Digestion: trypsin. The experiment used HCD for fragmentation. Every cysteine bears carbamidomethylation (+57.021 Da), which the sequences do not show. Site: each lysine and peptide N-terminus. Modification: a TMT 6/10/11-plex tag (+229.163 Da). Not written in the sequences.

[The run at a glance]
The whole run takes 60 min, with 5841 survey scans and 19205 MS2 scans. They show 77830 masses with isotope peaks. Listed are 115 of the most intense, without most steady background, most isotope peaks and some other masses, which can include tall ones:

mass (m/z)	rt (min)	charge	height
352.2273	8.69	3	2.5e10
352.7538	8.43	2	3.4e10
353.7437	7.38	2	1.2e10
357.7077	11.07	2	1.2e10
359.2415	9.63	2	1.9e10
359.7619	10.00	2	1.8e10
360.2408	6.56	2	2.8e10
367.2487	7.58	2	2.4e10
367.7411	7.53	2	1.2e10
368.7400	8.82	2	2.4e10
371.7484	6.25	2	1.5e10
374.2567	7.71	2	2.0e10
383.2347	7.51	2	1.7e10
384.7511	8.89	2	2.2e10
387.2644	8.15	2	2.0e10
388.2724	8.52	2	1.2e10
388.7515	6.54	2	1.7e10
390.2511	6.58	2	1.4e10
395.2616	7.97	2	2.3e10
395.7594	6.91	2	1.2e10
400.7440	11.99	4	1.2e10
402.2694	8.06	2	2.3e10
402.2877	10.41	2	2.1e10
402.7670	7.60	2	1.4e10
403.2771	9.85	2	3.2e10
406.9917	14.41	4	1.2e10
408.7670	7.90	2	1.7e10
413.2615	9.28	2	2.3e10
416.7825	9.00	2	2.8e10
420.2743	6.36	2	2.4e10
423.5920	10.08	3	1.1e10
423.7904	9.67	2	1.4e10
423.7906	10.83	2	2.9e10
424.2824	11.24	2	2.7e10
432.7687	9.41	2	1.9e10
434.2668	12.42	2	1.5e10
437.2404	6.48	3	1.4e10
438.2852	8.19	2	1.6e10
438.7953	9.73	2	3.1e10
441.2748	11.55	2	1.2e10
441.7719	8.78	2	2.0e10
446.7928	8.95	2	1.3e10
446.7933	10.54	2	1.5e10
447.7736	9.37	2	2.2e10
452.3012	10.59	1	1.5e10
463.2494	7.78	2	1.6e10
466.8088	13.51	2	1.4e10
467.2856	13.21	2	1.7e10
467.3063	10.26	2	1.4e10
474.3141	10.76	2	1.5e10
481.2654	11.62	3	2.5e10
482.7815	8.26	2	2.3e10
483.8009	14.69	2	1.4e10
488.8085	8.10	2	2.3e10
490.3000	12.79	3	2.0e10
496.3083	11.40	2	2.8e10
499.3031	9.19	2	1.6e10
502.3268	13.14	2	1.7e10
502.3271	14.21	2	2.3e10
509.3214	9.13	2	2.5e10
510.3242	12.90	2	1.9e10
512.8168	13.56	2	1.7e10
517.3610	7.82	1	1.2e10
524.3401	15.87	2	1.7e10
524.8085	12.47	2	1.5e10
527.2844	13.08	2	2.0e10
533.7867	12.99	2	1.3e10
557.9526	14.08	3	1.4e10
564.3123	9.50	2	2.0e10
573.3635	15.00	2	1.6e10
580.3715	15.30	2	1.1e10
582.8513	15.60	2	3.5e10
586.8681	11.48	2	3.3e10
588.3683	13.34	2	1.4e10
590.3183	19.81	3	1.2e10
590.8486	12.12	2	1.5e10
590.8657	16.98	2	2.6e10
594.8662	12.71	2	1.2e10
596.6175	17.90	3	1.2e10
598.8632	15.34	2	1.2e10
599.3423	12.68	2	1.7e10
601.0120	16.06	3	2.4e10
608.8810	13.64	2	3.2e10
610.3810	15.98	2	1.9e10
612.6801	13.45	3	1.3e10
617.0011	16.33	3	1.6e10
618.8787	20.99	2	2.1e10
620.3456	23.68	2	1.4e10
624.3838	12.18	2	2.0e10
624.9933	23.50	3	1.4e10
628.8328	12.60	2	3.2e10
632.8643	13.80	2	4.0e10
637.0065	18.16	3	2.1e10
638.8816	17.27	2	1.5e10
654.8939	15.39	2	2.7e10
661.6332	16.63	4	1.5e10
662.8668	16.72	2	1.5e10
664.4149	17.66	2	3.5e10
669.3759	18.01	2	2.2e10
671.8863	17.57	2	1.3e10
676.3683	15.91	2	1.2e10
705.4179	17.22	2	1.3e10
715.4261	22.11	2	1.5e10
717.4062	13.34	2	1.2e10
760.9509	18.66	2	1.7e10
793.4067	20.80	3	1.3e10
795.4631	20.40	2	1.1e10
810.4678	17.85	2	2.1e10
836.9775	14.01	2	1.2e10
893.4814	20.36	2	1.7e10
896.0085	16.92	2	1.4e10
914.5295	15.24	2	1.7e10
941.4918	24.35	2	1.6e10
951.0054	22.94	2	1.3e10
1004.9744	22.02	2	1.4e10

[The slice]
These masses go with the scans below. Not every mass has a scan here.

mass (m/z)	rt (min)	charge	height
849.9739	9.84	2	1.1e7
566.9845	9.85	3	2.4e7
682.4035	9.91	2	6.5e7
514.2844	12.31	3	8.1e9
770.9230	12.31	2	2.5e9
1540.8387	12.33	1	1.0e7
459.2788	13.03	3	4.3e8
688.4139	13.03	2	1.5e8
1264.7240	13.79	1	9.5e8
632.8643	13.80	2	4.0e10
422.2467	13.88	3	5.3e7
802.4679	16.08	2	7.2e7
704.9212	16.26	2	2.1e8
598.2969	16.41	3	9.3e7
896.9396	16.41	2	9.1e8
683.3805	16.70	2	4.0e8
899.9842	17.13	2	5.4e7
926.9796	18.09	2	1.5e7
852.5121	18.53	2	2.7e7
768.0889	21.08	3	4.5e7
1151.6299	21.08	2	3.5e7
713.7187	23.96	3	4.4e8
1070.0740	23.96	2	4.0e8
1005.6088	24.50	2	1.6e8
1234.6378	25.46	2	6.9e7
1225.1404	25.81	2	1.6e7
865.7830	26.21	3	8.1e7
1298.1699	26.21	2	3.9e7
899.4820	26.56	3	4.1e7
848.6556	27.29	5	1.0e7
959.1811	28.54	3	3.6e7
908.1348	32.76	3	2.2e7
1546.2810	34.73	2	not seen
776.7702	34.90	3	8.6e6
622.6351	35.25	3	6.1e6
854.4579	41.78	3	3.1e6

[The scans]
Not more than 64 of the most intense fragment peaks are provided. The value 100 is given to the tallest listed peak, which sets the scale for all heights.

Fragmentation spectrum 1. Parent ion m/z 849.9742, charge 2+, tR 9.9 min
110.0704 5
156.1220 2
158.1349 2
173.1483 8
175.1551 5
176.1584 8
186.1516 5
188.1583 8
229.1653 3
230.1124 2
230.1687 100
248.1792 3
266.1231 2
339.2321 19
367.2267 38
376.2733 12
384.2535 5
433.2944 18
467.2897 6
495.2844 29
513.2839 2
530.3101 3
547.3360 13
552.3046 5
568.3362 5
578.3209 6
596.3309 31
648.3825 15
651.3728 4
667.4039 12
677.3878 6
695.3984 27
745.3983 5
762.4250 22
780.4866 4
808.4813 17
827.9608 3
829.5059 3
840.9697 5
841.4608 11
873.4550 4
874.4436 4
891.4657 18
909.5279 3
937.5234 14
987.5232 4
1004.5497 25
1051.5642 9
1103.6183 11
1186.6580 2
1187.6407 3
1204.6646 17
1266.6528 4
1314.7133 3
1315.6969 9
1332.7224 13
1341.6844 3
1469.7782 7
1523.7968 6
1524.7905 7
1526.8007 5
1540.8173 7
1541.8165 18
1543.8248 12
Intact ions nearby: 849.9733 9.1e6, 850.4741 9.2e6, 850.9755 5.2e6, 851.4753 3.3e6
Proposed peptide: HQTVLENTNGK (confidence 99%)
Fragment ions: immonium H 110.07; int(QT) 230.11; intact tag 230.17; a1 339.23; b1 367.23; y1 376.27; y2 433.29; a2 467.29; b2 495.28; y3-NH3 530.31; y3 547.34; a3 568.34; b3-H2O 578.32; b3 596.33; y4 648.38; a4 667.40; b4-H2O 677.39; b4 695.40; y5-NH3 745.40; y5 762.43; a5 780.49; b5 808.48; precursor-H2O 2+ 840.97; precursor-NH3 2+ 841.46; y6-H2O 873.46; y6-NH3 874.44; y6 891.47; a6 909.53; b6 937.52; y7-NH3 987.52; y7 1004.55; b7 1051.56; y8 1103.62; y9-H2O 1186.66; y9-NH3 1187.64; y9 1204.66; b9 1266.65; y10-H2O 1314.71; y10-NH3 1315.70; y10 1332.72

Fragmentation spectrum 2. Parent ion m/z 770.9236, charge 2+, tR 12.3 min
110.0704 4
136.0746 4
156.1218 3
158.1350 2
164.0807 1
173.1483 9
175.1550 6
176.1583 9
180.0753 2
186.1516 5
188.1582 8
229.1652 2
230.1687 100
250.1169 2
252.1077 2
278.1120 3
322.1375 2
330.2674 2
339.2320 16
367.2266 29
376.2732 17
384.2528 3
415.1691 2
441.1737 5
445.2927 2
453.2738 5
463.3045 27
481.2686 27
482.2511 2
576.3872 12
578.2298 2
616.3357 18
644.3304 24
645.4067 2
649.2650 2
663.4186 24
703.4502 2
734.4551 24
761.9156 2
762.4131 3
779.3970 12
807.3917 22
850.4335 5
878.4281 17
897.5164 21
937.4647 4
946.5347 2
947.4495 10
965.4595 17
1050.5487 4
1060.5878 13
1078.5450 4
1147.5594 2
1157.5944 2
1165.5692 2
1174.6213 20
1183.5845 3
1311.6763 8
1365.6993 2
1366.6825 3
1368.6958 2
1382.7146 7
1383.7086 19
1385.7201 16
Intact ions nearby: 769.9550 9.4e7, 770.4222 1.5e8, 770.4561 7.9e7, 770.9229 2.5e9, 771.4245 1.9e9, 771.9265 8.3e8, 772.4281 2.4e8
Proposed peptide: HNYYASISK (confidence 99%)
Fragment ions: immonium H 110.07; immonium Y 136.07; intact tag 230.17; int(NY-CO) 250.12; int(NY) 278.11; int(YAS) 322.14; a1 339.23; b1 367.23; y1 376.27; int(NYY) 441.17; y2-H2O 445.29; a2 453.27; y2 463.30; b2 481.27; y3 576.39; a3 616.34; b3 644.33; y4-H2O 645.41; y4 663.42; y5 734.46; precursor-H2O 2+ 761.92; precursor-NH3 2+ 762.41; a4 779.40; b4 807.39; a5 850.43; b5 878.43; y6 897.52; a6 937.46; b6-H2O 947.45; b6 965.46; a7 1050.55; y7 1060.59; b7 1078.55; b8-H2O 1147.56; y8-NH3 1157.59; b8 1165.57; y8 1174.62

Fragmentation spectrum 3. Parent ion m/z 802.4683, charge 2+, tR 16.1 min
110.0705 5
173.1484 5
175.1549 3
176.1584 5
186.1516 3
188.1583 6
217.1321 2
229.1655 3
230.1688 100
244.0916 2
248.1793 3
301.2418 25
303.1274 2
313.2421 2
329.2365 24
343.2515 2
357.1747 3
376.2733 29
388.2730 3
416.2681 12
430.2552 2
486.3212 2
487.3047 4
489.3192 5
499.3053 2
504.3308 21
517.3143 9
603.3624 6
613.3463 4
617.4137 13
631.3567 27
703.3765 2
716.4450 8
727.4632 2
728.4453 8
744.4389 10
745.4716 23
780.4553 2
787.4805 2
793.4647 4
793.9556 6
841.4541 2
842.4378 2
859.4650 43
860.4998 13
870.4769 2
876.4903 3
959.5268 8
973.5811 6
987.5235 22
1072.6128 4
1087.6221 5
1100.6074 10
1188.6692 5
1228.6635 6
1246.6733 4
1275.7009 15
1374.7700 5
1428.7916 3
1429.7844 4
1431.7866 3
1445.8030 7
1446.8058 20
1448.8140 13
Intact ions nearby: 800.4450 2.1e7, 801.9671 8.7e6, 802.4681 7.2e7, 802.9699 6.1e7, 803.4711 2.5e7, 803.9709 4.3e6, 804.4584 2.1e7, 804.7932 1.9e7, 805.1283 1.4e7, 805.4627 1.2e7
Proposed peptide: VSTNIDQLQK (confidence 99%)
Fragment ions: intact tag 230.17; int(DQ) 244.09; a1 301.24; int(STN) 303.13; b1 329.24; int(IDQ) 357.17; y1 376.27; a2 388.27; b2 416.27; y2-H2O 486.32; y2-NH3 487.30; a3 489.32; b3-H2O 499.31; y2 504.33; b3 517.31; a4 603.36; b4-H2O 613.35; y3 617.41; b4 631.36; a5 716.45; y4-H2O 727.46; y4-NH3 728.45; b5 744.44; y4 745.47; precursor-H2O 2+ 793.46; precursor-NH3 2+ 793.96; b6-H2O 841.45; b6-NH3 842.44; b6 859.47; y5 860.50; a7 959.53; y6 973.58; b7 987.52; a8 1072.61; y7 1087.62; b8 1100.61; y8 1188.67; b9 1228.66; y9 1275.70

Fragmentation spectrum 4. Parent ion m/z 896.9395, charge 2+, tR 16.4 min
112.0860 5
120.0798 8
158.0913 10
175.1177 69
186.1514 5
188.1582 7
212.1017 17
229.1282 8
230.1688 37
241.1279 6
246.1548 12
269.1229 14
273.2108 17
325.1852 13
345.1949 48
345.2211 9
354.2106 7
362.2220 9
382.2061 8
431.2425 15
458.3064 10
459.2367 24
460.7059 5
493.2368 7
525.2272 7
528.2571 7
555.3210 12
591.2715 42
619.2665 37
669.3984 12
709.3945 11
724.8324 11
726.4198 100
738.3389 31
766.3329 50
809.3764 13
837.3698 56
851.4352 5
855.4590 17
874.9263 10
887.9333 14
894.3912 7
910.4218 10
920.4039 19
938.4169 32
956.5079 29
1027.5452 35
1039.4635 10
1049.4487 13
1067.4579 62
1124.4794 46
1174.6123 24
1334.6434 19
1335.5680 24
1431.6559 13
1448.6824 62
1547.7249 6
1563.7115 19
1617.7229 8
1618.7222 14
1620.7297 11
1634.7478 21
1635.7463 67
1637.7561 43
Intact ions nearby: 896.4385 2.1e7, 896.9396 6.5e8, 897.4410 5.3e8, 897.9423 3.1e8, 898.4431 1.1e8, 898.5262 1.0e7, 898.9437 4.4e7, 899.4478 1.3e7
Proposed peptide: DNCFATEGPNLVAR (confidence 99%)
Fragment ions: immonium R-NH3 112.09; immonium F 120.08; y1-NH3 158.09; y1 175.12; int(PN) 212.10; y2-NH3 229.13; intact tag 230.17; y2 246.15; int(GPN) 269.12; int(PNL) 325.19; b1 345.19; y3 345.22; int(GPNL) 382.21; a2 431.24; y4 458.31; b2 459.24; y5-NH3 555.32; a3 591.27; b3 619.27; y6 669.40; y7-NH3 709.39; y7 726.42; a4 738.34; b4 766.33; a5 809.38; b5 837.37; y8 855.46; precursor-H2O 2+ 887.93; a6 910.42; b6-H2O 920.40; b6 938.42; y9 956.51; y10 1027.55; a7 1039.46; b7-H2O 1049.45; b7 1067.46; b8 1124.48; y11 1174.61; y12 1334.64; b10 1335.57; b12 1547.72

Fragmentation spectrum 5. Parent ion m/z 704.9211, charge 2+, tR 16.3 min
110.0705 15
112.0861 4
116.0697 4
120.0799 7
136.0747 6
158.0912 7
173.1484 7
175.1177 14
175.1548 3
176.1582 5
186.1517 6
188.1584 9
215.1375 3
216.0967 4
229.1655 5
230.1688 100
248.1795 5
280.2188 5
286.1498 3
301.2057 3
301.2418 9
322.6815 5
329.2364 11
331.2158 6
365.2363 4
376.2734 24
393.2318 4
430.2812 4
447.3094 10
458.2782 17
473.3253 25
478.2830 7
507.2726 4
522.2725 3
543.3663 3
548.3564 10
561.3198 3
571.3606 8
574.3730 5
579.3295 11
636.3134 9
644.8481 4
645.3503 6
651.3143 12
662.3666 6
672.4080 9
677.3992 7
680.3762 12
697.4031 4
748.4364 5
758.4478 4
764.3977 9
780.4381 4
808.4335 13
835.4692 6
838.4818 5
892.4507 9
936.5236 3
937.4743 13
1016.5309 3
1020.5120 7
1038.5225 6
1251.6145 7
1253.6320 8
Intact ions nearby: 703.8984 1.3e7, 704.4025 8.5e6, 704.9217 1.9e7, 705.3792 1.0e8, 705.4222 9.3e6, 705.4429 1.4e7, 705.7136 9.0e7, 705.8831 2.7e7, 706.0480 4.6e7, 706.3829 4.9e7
Proposed peptide: VEITYTPK (confidence 99%)
Fragment ions: immonium Y 136.07; intact tag 230.17; a1 301.24; b1 329.24; y1 376.27; a2 430.28; b2 458.28; y2 473.33; a3 543.37; b3 571.36; y3 574.37; b4 672.41; b5 835.47; y5 838.48; b6 936.52
Likely co-fragmented peptide: TFTTQETITNAETAK (3+, m/z 705.38): y2 447.31; b2 478.28; y3 548.36; b3 579.33; y4 677.40; b4 680.38; y5 748.44; b5 808.43; b6 937.47; b7 1038.52

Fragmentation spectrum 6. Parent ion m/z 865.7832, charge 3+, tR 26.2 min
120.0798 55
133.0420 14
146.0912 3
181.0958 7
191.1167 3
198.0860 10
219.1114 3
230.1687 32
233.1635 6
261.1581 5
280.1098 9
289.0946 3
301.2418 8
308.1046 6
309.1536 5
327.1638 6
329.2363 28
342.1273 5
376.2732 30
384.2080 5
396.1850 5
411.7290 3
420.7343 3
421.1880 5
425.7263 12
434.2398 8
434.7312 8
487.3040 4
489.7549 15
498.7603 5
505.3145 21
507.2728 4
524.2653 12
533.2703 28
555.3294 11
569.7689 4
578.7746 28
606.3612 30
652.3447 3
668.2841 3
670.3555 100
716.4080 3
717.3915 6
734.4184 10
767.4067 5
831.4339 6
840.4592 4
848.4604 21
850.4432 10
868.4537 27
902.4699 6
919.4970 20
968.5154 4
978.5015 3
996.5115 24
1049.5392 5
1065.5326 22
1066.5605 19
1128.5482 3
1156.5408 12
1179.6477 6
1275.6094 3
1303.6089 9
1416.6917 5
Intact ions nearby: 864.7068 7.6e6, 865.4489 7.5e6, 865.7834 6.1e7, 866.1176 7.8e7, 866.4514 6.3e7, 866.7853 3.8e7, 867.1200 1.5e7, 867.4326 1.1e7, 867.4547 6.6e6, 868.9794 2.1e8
Proposed peptide: VPEDPTQCFLLFANQTEK (confidence 99%)
Fragment ions: immonium F 120.08; immonium C(cam) 133.04; int(FA-CO) 191.12; int(FA) 219.11; intact tag 230.17; int(FL-CO) 233.16; int(FL) 261.16; int(CF-CO) 280.11; int(QC) 289.09; a1 301.24; int(CF) 308.10; int(PTQ-H2O) 309.15; int(PTQ) 327.16; b1 329.24; int(PED) 342.13; y1 376.27; int(CFL) 421.19; y2-H2O 487.30; y2 505.31; b3 555.33; y3 606.36; b4-H2O 652.34; int(PEDPTQ) 668.28; b4 670.36; y4-H2O 716.41; y4-NH3 717.39; y4 734.42; b5 767.41; y5-NH3 831.43; a6 840.46; y5 848.46; b6-H2O 850.44; b6 868.45; y6-NH3 902.47; y6 919.50; a7 968.52; b7-H2O 978.50; b7 996.51; y7-NH3 1049.54; y7 1066.56; a8 1128.55; b8 1156.54; y8 1179.65; a9 1275.61; b9 1303.61; b10 1416.69

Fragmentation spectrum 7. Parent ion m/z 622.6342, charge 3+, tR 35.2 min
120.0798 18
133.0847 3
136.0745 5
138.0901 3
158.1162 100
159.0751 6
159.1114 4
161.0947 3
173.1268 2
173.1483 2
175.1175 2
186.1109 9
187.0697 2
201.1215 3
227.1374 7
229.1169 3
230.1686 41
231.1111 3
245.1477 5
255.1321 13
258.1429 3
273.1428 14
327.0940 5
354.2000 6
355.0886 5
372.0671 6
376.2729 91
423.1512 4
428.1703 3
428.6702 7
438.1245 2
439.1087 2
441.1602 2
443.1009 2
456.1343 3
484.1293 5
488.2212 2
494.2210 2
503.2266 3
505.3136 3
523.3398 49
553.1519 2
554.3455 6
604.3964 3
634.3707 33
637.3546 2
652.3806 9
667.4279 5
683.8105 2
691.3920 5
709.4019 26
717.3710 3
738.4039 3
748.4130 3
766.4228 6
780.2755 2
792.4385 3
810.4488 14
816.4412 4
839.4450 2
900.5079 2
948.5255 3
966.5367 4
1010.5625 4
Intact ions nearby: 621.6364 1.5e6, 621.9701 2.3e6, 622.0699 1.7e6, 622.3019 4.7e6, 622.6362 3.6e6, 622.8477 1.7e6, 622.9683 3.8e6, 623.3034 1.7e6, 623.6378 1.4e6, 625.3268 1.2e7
Proposed peptide: unidentified

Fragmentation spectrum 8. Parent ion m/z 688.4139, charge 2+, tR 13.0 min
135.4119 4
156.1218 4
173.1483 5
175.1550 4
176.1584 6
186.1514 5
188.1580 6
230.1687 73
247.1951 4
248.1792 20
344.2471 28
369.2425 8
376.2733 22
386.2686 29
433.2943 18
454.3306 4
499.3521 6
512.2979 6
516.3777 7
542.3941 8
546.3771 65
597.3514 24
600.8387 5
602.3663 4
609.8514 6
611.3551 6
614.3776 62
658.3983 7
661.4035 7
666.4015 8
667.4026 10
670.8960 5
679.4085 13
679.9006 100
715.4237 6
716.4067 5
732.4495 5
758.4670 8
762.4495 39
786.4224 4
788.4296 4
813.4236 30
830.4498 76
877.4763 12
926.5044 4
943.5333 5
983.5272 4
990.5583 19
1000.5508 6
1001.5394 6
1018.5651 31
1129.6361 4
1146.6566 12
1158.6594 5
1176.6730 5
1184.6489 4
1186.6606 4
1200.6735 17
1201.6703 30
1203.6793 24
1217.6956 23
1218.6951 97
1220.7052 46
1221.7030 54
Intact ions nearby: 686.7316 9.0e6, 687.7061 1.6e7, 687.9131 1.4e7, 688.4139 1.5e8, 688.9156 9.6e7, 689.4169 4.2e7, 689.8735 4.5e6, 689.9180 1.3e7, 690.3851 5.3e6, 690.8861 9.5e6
Proposed peptide: RIDTDLGK (confidence 99%)
Fragment ions: intact tag 230.17; y1 376.27; b1 386.27; y2 433.29; b2 499.35; y3 546.38; b3-NH3 597.35; b3 614.38; y4 661.40; precursor-H2O 2+ 679.41; precursor-NH3 2+ 679.90; b4 715.42; y5 762.45; b5-NH3 813.42; b5 830.45; y6 877.48; b6-NH3 926.50; b6 943.53; b7-NH3 983.53; y7 990.56; b7 1000.55

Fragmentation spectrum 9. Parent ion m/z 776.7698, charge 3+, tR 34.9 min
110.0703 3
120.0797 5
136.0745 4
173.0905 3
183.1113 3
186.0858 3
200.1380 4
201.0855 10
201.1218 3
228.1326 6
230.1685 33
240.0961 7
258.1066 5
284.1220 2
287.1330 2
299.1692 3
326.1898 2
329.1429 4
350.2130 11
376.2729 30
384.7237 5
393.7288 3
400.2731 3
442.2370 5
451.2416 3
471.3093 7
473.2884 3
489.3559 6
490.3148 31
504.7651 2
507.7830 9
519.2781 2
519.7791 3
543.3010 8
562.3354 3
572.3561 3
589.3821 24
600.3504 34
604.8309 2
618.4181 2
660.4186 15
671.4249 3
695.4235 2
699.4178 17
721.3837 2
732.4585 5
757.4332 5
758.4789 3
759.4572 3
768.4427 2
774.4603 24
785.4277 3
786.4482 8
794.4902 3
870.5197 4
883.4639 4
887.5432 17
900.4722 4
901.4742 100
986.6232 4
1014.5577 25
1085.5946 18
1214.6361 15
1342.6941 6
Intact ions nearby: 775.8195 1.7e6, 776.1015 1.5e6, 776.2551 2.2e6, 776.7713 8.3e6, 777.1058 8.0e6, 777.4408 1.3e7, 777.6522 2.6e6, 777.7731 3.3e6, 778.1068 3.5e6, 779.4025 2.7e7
Proposed peptide: GLAEVSDIAEQVLNAVNK (confidence 99%)
Fragment ions: int(AE-CO) 173.09; int(NA) 186.09; int(QV-CO) 200.14; int(AE) 201.09; int(QV) 228.13; intact tag 230.17; int(EQ-H2O) 240.10; int(EQ) 258.11; int(LNA) 299.17; int(AEQ) 329.14; y1 376.27; b2 400.27; b3 471.31; y2-NH3 473.29; y2 490.31; y3-NH3 572.36; y3 589.38; b4 600.35; y4 660.42; a5 671.42; b5 699.42; y5-NH3 757.43; b6-H2O 768.44; y5 774.46; b6 786.45; y6-NH3 870.52; b7-H2O 883.46; y6 887.54; b7 901.47; b8 1014.56; b9 1085.59; b10 1214.64; b11 1342.69

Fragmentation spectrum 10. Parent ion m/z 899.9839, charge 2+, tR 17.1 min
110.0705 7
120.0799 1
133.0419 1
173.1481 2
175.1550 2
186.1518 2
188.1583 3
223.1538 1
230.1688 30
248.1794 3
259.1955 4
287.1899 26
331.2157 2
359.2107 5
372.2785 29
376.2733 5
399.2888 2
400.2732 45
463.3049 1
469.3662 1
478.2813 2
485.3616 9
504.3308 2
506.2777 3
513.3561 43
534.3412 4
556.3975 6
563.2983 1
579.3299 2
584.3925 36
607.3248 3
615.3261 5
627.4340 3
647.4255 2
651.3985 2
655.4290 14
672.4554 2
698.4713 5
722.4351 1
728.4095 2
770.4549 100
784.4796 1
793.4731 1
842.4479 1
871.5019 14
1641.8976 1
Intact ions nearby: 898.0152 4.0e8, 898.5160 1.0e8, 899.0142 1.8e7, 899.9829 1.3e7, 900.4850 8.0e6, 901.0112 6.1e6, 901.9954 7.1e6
Proposed peptide: EFTP[Oxidation]SAQAAFQK (confidence 35%)
Fragment ions: immonium F 120.08; intact tag 230.17; a1 331.22; b1 359.21; y1 376.27; a2 478.28; y2 504.33; b2 506.28; a3 579.33; b3 607.32; y3 651.40; y4 722.44; y5 793.47

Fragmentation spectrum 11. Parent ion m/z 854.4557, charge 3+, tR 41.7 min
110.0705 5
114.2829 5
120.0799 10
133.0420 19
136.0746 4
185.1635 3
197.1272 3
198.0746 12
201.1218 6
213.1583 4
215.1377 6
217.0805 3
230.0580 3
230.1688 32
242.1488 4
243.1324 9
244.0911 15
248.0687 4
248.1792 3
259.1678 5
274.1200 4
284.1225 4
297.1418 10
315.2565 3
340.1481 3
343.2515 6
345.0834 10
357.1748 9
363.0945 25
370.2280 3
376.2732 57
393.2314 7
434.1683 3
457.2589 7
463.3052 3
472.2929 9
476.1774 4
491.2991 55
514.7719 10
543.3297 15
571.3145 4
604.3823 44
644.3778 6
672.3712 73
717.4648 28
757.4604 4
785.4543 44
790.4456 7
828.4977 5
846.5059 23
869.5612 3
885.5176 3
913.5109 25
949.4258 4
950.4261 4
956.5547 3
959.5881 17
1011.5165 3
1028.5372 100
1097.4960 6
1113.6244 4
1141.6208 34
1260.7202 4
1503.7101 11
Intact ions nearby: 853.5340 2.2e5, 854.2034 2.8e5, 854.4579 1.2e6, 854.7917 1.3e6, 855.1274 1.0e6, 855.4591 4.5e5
Proposed peptide: IEAELQDICSDVLELLDK (confidence 99%)
Fragment ions: immonium C(cam) 133.04; int(VL-CO) 185.16; int(VL) 213.16; int(EL-CO) 215.14; int(CS-H2O) 230.06; intact tag 230.17; int(LQ) 242.15; int(EL) 243.13; int(QD) 244.09; int(CS) 248.07; int(IC) 274.12; a1 315.26; b1 343.25; int(CSD-H2O) 345.08; int(LQD) 357.17; int(CSD) 363.09; y1 376.27; b2 472.29; int(DICS) 476.18; y2 491.30; b3 543.33; y3 604.38; a4 644.38; b4 672.37; y4 717.46; a5 757.46; b5 785.45; y5-H2O 828.50; y5 846.51; a6 885.52; b6 913.51; y6 959.59; b7-NH3 1011.52; b7 1028.54; a8 1113.62; b8 1141.62; y9 1260.72; b11 1503.71

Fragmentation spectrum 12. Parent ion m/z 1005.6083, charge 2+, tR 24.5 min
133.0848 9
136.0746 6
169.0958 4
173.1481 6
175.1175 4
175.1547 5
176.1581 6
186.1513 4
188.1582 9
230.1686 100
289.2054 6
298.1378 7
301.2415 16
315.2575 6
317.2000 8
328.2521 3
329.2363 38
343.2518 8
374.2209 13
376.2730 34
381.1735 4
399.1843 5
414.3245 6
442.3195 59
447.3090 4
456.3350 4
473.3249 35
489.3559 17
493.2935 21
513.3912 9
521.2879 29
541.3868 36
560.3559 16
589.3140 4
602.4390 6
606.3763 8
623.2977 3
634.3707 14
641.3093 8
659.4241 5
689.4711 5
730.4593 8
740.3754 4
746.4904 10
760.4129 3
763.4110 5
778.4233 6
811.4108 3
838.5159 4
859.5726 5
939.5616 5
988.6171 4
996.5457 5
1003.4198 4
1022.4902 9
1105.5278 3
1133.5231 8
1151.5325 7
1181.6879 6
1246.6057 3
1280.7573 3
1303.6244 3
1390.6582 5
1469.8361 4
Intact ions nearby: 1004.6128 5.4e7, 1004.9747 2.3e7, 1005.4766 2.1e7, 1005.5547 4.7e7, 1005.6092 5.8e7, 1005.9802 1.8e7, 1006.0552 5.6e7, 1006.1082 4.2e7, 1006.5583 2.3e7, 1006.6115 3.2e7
Proposed peptide: VLVPAETLEVAVSPK (confidence 99%)
Fragment ions: int(PA) 169.10; intact tag 230.17; int(PAE) 298.14; a1 301.24; b1 329.24; y1 376.27; int(PAET) 399.18; a2 414.32; b2 442.32; y2 473.32; a3 513.39; b3 541.39; y3 560.36; int(PAETLE) 641.31; y4 659.42; y5 730.46; b6 838.52; b7 939.56; b9 1181.69; b10 1280.76; y12 1469.84

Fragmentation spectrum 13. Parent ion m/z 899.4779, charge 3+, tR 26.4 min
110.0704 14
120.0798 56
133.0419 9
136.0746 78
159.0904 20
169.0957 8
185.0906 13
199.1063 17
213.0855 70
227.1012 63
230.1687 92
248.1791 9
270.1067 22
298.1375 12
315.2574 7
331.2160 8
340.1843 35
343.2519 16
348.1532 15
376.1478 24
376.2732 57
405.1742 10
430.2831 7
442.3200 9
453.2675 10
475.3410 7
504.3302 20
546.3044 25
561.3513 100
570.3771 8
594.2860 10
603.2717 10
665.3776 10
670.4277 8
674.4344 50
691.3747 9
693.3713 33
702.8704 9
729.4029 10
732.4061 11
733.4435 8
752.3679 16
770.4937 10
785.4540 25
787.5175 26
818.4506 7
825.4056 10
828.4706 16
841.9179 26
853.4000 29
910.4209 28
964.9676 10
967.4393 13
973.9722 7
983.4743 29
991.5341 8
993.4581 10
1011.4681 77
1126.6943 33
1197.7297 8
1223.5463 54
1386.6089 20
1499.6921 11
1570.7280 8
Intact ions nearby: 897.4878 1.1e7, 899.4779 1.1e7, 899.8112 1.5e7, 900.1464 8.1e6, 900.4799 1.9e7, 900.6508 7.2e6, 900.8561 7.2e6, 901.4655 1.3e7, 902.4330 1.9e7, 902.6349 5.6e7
Proposed peptide: TNTFCGTPDYIAPEILLGQK (confidence 99%)
Fragment ions: immonium F 120.08; immonium C(cam) 133.04; immonium Y 136.07; int(AP) 169.10; int(PD-CO) 185.09; int(TP) 199.11; int(PD) 213.09; int(PE) 227.10; intact tag 230.17; int(APE) 298.14; b1 331.22; int(PEI) 340.18; int(PDY) 376.15; y1 376.27; int(PEIL) 453.27; y2 504.33; b3 546.30; y3 561.35; a4 665.38; y4 674.43; b4 693.37; y5-NH3 770.49; y5 787.52; a5 825.41; b5 853.40; b6 910.42; a7 983.47; b7-H2O 993.46; b7 1011.47; y8 1126.69; y9 1197.73; b9 1223.55; b10 1386.61; b11 1499.69; b12 1570.73

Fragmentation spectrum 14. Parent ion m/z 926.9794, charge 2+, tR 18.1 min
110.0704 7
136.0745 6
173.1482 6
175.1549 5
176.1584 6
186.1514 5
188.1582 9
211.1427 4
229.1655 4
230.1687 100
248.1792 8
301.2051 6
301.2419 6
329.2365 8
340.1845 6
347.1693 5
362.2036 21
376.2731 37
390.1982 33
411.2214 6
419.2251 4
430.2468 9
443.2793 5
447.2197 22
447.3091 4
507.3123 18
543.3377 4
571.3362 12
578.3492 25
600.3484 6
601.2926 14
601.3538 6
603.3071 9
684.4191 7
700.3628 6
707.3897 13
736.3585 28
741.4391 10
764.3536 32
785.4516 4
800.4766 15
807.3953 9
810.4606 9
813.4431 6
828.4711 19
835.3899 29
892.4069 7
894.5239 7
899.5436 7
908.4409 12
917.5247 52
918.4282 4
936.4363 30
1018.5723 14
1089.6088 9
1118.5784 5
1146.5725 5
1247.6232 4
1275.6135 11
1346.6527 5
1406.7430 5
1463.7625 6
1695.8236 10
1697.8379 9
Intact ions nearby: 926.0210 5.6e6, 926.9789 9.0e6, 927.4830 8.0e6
Proposed peptide: CGPGYATPLEAMK (confidence 99%)
Fragment ions: immonium Y 136.07; int(PL) 211.14; intact tag 230.17; int(PLE) 340.18; a1 362.20; y1 376.27; b1 390.20; int(PLEA) 411.22; a2 419.23; b2 447.22; y2 507.31; y3 578.35; b4 601.29; y4 707.39; a5 736.36; b5 764.35; a6 807.40; b6 835.39; a7 908.44; y6 917.52; b7-H2O 918.43; b7 936.44; y7 1018.57; y8 1089.61; a9 1118.58; b9 1146.57; a10 1247.62; b10 1275.61; b11 1346.65; y11 1406.74; y12 1463.76

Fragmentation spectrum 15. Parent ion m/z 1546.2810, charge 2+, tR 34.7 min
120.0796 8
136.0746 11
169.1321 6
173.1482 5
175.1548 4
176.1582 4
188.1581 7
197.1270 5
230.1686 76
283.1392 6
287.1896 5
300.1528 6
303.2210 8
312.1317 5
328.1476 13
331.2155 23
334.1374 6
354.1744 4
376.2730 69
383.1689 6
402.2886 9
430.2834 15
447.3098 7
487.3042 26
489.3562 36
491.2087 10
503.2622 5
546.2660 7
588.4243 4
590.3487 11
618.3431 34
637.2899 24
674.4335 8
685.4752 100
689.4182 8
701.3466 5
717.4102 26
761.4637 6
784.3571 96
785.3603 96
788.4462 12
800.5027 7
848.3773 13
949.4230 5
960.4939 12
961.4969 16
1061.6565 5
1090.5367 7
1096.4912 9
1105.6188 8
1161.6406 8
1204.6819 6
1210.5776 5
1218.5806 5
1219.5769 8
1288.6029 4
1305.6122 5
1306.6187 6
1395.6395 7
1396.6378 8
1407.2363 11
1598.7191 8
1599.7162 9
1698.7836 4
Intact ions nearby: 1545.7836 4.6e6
Proposed peptide: unassigned

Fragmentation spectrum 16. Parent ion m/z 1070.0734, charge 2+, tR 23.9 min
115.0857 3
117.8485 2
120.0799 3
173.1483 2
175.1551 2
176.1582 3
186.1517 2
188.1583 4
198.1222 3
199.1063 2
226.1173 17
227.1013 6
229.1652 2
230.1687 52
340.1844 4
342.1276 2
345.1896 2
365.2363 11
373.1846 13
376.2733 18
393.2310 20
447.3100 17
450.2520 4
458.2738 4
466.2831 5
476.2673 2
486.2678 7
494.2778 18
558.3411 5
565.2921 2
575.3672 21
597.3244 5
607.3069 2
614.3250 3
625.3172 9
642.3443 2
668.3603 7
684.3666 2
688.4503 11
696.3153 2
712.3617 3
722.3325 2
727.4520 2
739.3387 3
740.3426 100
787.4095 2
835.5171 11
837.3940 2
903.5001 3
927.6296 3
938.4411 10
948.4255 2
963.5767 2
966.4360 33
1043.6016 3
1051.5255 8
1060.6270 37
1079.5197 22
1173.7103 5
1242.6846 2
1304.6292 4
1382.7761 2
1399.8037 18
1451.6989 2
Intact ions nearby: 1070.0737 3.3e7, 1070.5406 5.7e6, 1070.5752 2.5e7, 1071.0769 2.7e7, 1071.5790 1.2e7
Proposed peptide: YTMDPELPQFIQAK (confidence 99%)
Fragment ions: immonium F 120.08; int(PQ-CO) 198.12; int(PE-CO) 199.11; int(PQ) 226.12; int(PE) 227.10; intact tag 230.17; int(PEL) 340.18; int(DPE) 342.13; a1 365.24; int(PQF) 373.18; y1 376.27; b1 393.23; y2 447.31; a2 466.28; b2-H2O 476.27; int(LPQF) 486.27; b2 494.28; y3-NH3 558.34; int(PELPQ) 565.29; y3 575.37; a3 597.32; b3-H2O 607.31; int(PQFIQ) 614.33; b3 625.32; y4 688.45; int(PELPQF) 712.36; b4-H2O 722.33; b4 740.34; y5 835.52; b5 837.39; a6 938.44; b6-H2O 948.43; y6 963.58; b6 966.44; y7-NH3 1043.60; a7 1051.53; y7 1060.63; b7 1079.52; y8 1173.71; b9 1304.63; y10-NH3 1382.78; y10 1399.80; b10 1451.70

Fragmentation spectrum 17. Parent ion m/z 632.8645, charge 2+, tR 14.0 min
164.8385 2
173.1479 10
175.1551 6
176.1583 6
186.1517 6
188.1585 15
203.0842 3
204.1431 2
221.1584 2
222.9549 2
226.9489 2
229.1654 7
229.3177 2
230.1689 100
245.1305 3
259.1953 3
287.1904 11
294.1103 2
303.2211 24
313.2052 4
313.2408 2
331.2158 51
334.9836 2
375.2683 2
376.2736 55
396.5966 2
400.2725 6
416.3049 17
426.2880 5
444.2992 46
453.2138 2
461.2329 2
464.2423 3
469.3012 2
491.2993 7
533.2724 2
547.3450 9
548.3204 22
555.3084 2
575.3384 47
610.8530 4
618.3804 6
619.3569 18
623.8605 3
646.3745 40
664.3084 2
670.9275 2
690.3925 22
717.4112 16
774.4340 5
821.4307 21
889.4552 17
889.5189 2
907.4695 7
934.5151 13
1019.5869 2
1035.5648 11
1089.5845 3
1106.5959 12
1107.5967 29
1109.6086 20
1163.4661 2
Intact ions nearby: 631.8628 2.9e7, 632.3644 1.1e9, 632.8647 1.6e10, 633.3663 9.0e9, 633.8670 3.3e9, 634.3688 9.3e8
Proposed peptide: TLMAAGDK (confidence 99%)
Fragment ions: int(MA) 203.08; intact tag 230.17; int(LM) 245.13; a1 303.22; b1 331.22; y1 376.27; a2 416.30; b2-H2O 426.29; b2 444.30; y2 491.30; a3 547.35; y3 548.32; b3 575.34; a4 618.38; y4 619.36; precursor-H2O 2+ 623.86; b4 646.37; y5 690.39; b5 717.41; b6 774.43; y6 821.43; b7 889.46; y7 934.52

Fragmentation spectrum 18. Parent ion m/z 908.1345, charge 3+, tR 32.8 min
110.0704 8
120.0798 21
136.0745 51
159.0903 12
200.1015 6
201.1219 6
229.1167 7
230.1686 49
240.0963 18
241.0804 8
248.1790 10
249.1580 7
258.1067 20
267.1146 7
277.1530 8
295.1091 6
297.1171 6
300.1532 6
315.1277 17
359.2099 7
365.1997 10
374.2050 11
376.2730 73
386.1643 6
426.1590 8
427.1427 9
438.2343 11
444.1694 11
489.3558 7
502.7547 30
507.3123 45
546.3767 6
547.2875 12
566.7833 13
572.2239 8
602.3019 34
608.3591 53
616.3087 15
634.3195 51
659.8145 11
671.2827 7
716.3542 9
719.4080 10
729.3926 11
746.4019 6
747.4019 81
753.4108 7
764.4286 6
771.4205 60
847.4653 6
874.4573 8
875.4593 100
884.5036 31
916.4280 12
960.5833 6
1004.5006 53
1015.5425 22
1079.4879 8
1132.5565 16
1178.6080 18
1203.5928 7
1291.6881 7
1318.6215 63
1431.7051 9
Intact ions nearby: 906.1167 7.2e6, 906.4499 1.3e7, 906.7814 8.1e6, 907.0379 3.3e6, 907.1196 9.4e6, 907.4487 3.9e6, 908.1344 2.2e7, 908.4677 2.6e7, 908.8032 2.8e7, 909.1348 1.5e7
Proposed peptide: ETSSLQEQADILYMLYTMK (confidence 99%)
Fragment ions: immonium Y 136.07; int(QA) 200.10; int(SL) 201.12; int(DI) 229.12; intact tag 230.17; int(QE-H2O) 240.10; int(LY-CO) 249.16; int(QE) 258.11; int(YM-CO) 267.11; int(LY) 277.15; int(YM) 295.11; int(ADI) 300.15; int(QAD) 315.13; b1 359.21; y1 376.27; int(QEQ) 386.16; int(EQAD) 444.17; y2 507.31; b3 547.29; y3 608.36; b4-H2O 616.31; b4 634.32; a5 719.41; b5-H2O 729.39; b5 747.40; y4-H2O 753.41; y4 771.42; a6 847.47; b6 875.46; y5 884.50; b7 1004.50; y6 1015.54; b8 1132.56; y7 1178.61; b9 1203.59; y8 1291.69; b10 1318.62; b11 1431.71

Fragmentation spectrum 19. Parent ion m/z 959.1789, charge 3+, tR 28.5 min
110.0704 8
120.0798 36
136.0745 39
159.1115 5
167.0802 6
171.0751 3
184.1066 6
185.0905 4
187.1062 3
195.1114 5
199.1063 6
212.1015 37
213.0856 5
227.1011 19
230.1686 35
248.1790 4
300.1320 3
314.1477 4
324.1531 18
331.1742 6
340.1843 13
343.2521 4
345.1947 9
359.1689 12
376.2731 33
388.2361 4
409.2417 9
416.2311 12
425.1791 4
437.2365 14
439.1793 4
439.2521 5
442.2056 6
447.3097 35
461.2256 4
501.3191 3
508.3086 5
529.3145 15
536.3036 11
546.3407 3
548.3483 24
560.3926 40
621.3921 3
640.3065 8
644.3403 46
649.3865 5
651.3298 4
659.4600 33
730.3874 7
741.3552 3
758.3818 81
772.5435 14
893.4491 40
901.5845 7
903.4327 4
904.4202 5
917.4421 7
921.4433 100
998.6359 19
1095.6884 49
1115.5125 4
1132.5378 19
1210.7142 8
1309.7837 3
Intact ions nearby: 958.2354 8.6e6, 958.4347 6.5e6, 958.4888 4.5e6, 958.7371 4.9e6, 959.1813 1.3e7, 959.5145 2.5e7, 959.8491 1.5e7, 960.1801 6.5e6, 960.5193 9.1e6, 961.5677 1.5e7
Proposed peptide: DALDNYPNFTSVVDPPEIVLAK (confidence 99%)
Fragment ions: immonium F 120.08; immonium Y 136.07; int(SV-CO) 159.11; int(PN-CO) 184.11; int(DP-CO) 185.09; int(SV) 187.11; int(PP) 195.11; int(PE-CO) 199.11; int(PN) 212.10; int(DP) 213.09; int(PE) 227.10; intact tag 230.17; int(PPE) 324.15; int(PEI) 340.18; b1 345.19; int(PNF) 359.17; y1 376.27; a2 388.24; b2 416.23; int(PPEI) 437.24; int(DPPE) 439.18; int(PEIV) 439.25; y2 447.31; a3 501.32; b3 529.31; int(PPEIV) 536.30; y8 2+ 548.35; y3 560.39; b4 644.34; int(PPEIVL) 649.39; y4 659.46; a5 730.39; b5-NH3 741.36; b5 758.38; y5 772.54; a6 893.45; y6 901.58; b6-H2O 903.43; b6-NH3 904.42; b6 921.44; y7 998.64; y8 1095.69; b8-NH3 1115.51; b8 1132.54; y9 1210.71; y10 1309.78

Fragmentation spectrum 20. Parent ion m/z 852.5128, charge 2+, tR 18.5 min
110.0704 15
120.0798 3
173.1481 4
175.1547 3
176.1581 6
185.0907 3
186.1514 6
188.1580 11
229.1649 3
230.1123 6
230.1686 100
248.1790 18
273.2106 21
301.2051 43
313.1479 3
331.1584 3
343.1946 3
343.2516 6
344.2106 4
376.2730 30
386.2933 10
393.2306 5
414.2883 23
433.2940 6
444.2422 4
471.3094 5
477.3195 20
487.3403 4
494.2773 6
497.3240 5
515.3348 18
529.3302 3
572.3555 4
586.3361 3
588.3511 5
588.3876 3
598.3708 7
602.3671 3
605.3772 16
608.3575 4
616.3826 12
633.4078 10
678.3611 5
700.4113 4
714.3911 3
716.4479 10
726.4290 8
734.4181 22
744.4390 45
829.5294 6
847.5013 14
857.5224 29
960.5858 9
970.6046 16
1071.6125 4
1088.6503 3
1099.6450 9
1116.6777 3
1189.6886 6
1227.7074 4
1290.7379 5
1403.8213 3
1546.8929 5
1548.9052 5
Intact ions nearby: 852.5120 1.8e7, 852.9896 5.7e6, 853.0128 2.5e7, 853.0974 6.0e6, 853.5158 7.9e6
Proposed peptide: ALTTQLIEQTK (confidence 99%)
Fragment ions: int(TQ) 230.11; intact tag 230.17; a1 273.21; b1 301.21; int(TTQ-H2O) 313.15; int(TTQ) 331.16; int(TQL) 343.19; y1 376.27; a2 386.29; b2 414.29; int(LTTQ) 444.24; y2 477.32; a3 487.34; b3-H2O 497.32; b3 515.33; y3-NH3 588.35; a4 588.39; b4-H2O 598.37; y3 605.38; b4 616.38; a5 716.45; b5-H2O 726.43; y4 734.42; b5 744.44; a6 829.53; y5 847.50; b6 857.52; y6 960.59; b7 970.60; y7-NH3 1071.61; y7 1088.65; b8 1099.65; y8 1189.69; b9 1227.71; y9 1290.74; y10 1403.82

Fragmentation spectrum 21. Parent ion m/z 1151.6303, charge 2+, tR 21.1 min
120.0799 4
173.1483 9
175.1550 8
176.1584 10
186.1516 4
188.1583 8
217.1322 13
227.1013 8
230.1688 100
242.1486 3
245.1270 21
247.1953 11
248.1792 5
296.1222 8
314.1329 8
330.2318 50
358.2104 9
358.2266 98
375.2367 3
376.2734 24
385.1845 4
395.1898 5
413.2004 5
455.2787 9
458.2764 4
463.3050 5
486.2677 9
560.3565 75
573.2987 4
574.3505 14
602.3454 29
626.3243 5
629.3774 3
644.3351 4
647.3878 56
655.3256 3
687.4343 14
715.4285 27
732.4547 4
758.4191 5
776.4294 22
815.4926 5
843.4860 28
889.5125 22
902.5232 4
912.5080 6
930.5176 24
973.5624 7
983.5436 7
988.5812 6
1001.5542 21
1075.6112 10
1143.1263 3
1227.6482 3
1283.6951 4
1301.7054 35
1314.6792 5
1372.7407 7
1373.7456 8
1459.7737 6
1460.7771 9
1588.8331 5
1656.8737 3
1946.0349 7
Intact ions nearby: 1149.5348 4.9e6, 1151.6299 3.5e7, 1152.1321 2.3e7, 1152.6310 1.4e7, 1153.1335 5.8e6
Proposed peptide: QPFLQSAPESVLESPSK (confidence 99%)
Fragment ions: immonium F 120.08; int(PF-CO) 217.13; int(PE) 227.10; intact tag 230.17; int(LQ) 242.15; int(PF) 245.13; int(PES-H2O) 296.12; int(PES) 314.13; a1 330.23; int(PFL) 358.21; b1 358.23; y1 376.27; int(PESV) 413.20; b2 455.28; y2 463.31; int(PFLQ) 486.27; y3 560.36; int(PFLQS) 573.30; a3 574.35; b3 602.35; y4-H2O 629.38; int(PFLQSA) 644.34; y4 647.39; int(PESVLE) 655.33; a4 687.43; b4 715.43; y5-H2O 758.42; y5 776.43; a5 815.49; b5 843.49; y6 889.51; a6 902.52; b6-H2O 912.51; b6 930.52; a7 973.56; b7-H2O 983.54; y7 988.58; b7 1001.55; y8 1075.61; precursor-NH3 2+ 1143.13; b9 1227.65; y10-H2O 1283.70; y10 1301.71; b10 1314.68; y11 1372.74; y11 iso1 1373.75; y12 1459.77; y12 iso1 1460.78

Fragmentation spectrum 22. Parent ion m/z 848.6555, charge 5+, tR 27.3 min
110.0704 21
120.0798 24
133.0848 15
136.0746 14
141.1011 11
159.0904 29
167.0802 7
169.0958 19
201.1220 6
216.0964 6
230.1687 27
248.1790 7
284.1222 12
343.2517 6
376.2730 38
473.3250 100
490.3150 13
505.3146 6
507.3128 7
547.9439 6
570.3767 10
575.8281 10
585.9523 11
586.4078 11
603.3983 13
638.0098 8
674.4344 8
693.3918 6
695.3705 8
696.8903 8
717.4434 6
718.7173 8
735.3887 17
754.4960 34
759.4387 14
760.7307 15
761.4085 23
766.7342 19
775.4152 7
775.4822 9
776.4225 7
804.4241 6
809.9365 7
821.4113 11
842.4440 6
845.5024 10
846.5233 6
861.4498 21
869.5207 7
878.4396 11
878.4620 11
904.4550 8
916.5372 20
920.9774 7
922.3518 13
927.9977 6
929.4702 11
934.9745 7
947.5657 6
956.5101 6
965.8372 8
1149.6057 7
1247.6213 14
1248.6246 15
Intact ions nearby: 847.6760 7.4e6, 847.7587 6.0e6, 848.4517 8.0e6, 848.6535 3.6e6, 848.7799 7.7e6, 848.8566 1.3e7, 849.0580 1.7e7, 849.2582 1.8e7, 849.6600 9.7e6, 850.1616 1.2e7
Proposed peptide: LVQFQAPHLEEPHVGLESGIGGGVVDLNTFDPALPK (confidence 99%)
Fragment ions: immonium H 110.07; immonium F 120.08; int(AP-CO) 141.10; int(AP) 169.10; int(NT) 216.10; intact tag 230.17; int(DPA) 284.12; b1 343.25; y1 376.27; y2 473.33; b3 570.38; b8 2+ 575.83; y3 586.41; b15 3+ 638.01; b10 2+ 696.89; b4 717.44; b17 3+ 718.72; y5 754.50; b11 2+ 761.41; b19 3+ 766.73; b20 3+ 804.42; b12 2+ 809.94; b22 3+ 842.44; b5 845.50; b23 3+ 861.45; y6 869.52; b13 2+ 878.46; b6 916.54; b14 2+ 928.00; b15 2+ 956.51; b26 3+ 965.84; b19 2+ 1149.61
Likely co-fragmented peptide: IDSTISQDSAWYTATAINK (3+, m/z 848.44): y2 490.32; y3 603.40; y4 674.43; b5 759.44; y5 775.48; y6 846.52; y7 947.57; b10 1247.62

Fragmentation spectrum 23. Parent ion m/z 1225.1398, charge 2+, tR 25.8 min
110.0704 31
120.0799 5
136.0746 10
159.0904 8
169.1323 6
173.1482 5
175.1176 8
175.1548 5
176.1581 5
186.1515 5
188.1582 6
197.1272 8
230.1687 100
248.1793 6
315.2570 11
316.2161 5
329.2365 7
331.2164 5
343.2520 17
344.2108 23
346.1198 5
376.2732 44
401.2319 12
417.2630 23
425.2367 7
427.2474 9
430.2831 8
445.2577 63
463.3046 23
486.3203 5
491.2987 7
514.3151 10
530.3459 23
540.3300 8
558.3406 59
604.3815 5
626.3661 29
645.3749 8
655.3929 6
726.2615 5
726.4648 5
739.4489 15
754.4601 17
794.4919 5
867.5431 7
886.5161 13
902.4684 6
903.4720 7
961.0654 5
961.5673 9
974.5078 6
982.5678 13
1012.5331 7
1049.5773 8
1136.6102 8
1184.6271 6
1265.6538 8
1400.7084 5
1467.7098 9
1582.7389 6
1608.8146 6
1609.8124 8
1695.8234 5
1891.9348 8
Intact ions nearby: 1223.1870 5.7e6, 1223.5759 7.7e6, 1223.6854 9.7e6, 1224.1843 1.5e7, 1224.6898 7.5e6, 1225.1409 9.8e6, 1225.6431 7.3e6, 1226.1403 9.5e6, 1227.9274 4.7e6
Proposed peptide: NTLPVLDSDESYFLYSK (confidence 99%)
Fragment ions: immonium F 120.08; immonium Y 136.07; int(PV-CO) 169.13; int(PV) 197.13; intact tag 230.17; a1 316.22; b1 344.21; y1 376.27; a2 417.26; int(PVLD) 425.24; b2-H2O 427.25; b2 445.26; y2 463.30; a3 530.35; b3-H2O 540.33; b3 558.34; y3 626.37; b4 655.39; a5 726.46; y4 739.45; b5 754.46; b6 867.54; y5 886.52; b7 982.57; y6 1049.58; y7 1136.61; b9 1184.63; y8 1265.65; b11 1400.71; y10 1467.71; y11 1582.74; y12 1695.82; y14 1891.93

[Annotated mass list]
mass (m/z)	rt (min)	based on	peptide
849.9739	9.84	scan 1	HQTVLENTNGK
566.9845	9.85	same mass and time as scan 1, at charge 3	HQTVLENTNGK
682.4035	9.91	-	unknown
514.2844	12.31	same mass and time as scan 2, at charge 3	HNYYASISK
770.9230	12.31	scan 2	HNYYASISK
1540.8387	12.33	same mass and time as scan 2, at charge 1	HNYYASISK
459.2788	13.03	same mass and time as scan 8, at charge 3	RIDTDLGK
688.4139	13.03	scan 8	RIDTDLGK
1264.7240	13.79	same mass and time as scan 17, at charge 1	TLMAAGDK
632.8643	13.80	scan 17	TLMAAGDK
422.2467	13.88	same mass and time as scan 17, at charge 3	TLMAAGDK
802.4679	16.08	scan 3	VSTNIDQLQK
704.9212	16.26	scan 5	VEITYTPK
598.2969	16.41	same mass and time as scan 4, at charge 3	DNCFATEGPNLVAR
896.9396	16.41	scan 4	DNCFATEGPNLVAR
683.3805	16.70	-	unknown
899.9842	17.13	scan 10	EFTP[Oxidation]SAQAAFQK (only a guess)
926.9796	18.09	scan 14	CGPGYATPLEAMK
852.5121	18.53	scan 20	ALTTQLIEQTK
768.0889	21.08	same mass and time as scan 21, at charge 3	QPFLQSAPESVLESPSK
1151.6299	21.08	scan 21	QPFLQSAPESVLESPSK
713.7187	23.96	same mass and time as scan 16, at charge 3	YTMDPELPQFIQAK
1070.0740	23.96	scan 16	YTMDPELPQFIQAK
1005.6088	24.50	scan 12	VLVPAETLEVAVSPK
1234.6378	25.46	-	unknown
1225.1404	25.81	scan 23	NTLPVLDSDESYFLYSK
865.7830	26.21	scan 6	VPEDPTQCFLLFANQTEK
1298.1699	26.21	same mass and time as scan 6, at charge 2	VPEDPTQCFLLFANQTEK
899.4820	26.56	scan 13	TNTFCGTPDYIAPEILLGQK
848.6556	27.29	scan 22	LVQFQAPHLEEPHVGLESGIGGGVVDLNTFDPALPK
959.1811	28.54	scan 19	DALDNYPNFTSVVDPPEIVLAK
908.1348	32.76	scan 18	ETSSLQEQADILYMLYTMK
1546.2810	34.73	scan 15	unknown
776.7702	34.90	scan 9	GLAEVSDIAEQVLNAVNK
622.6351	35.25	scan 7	unknown
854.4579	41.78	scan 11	IEAELQDICSDVLELLDK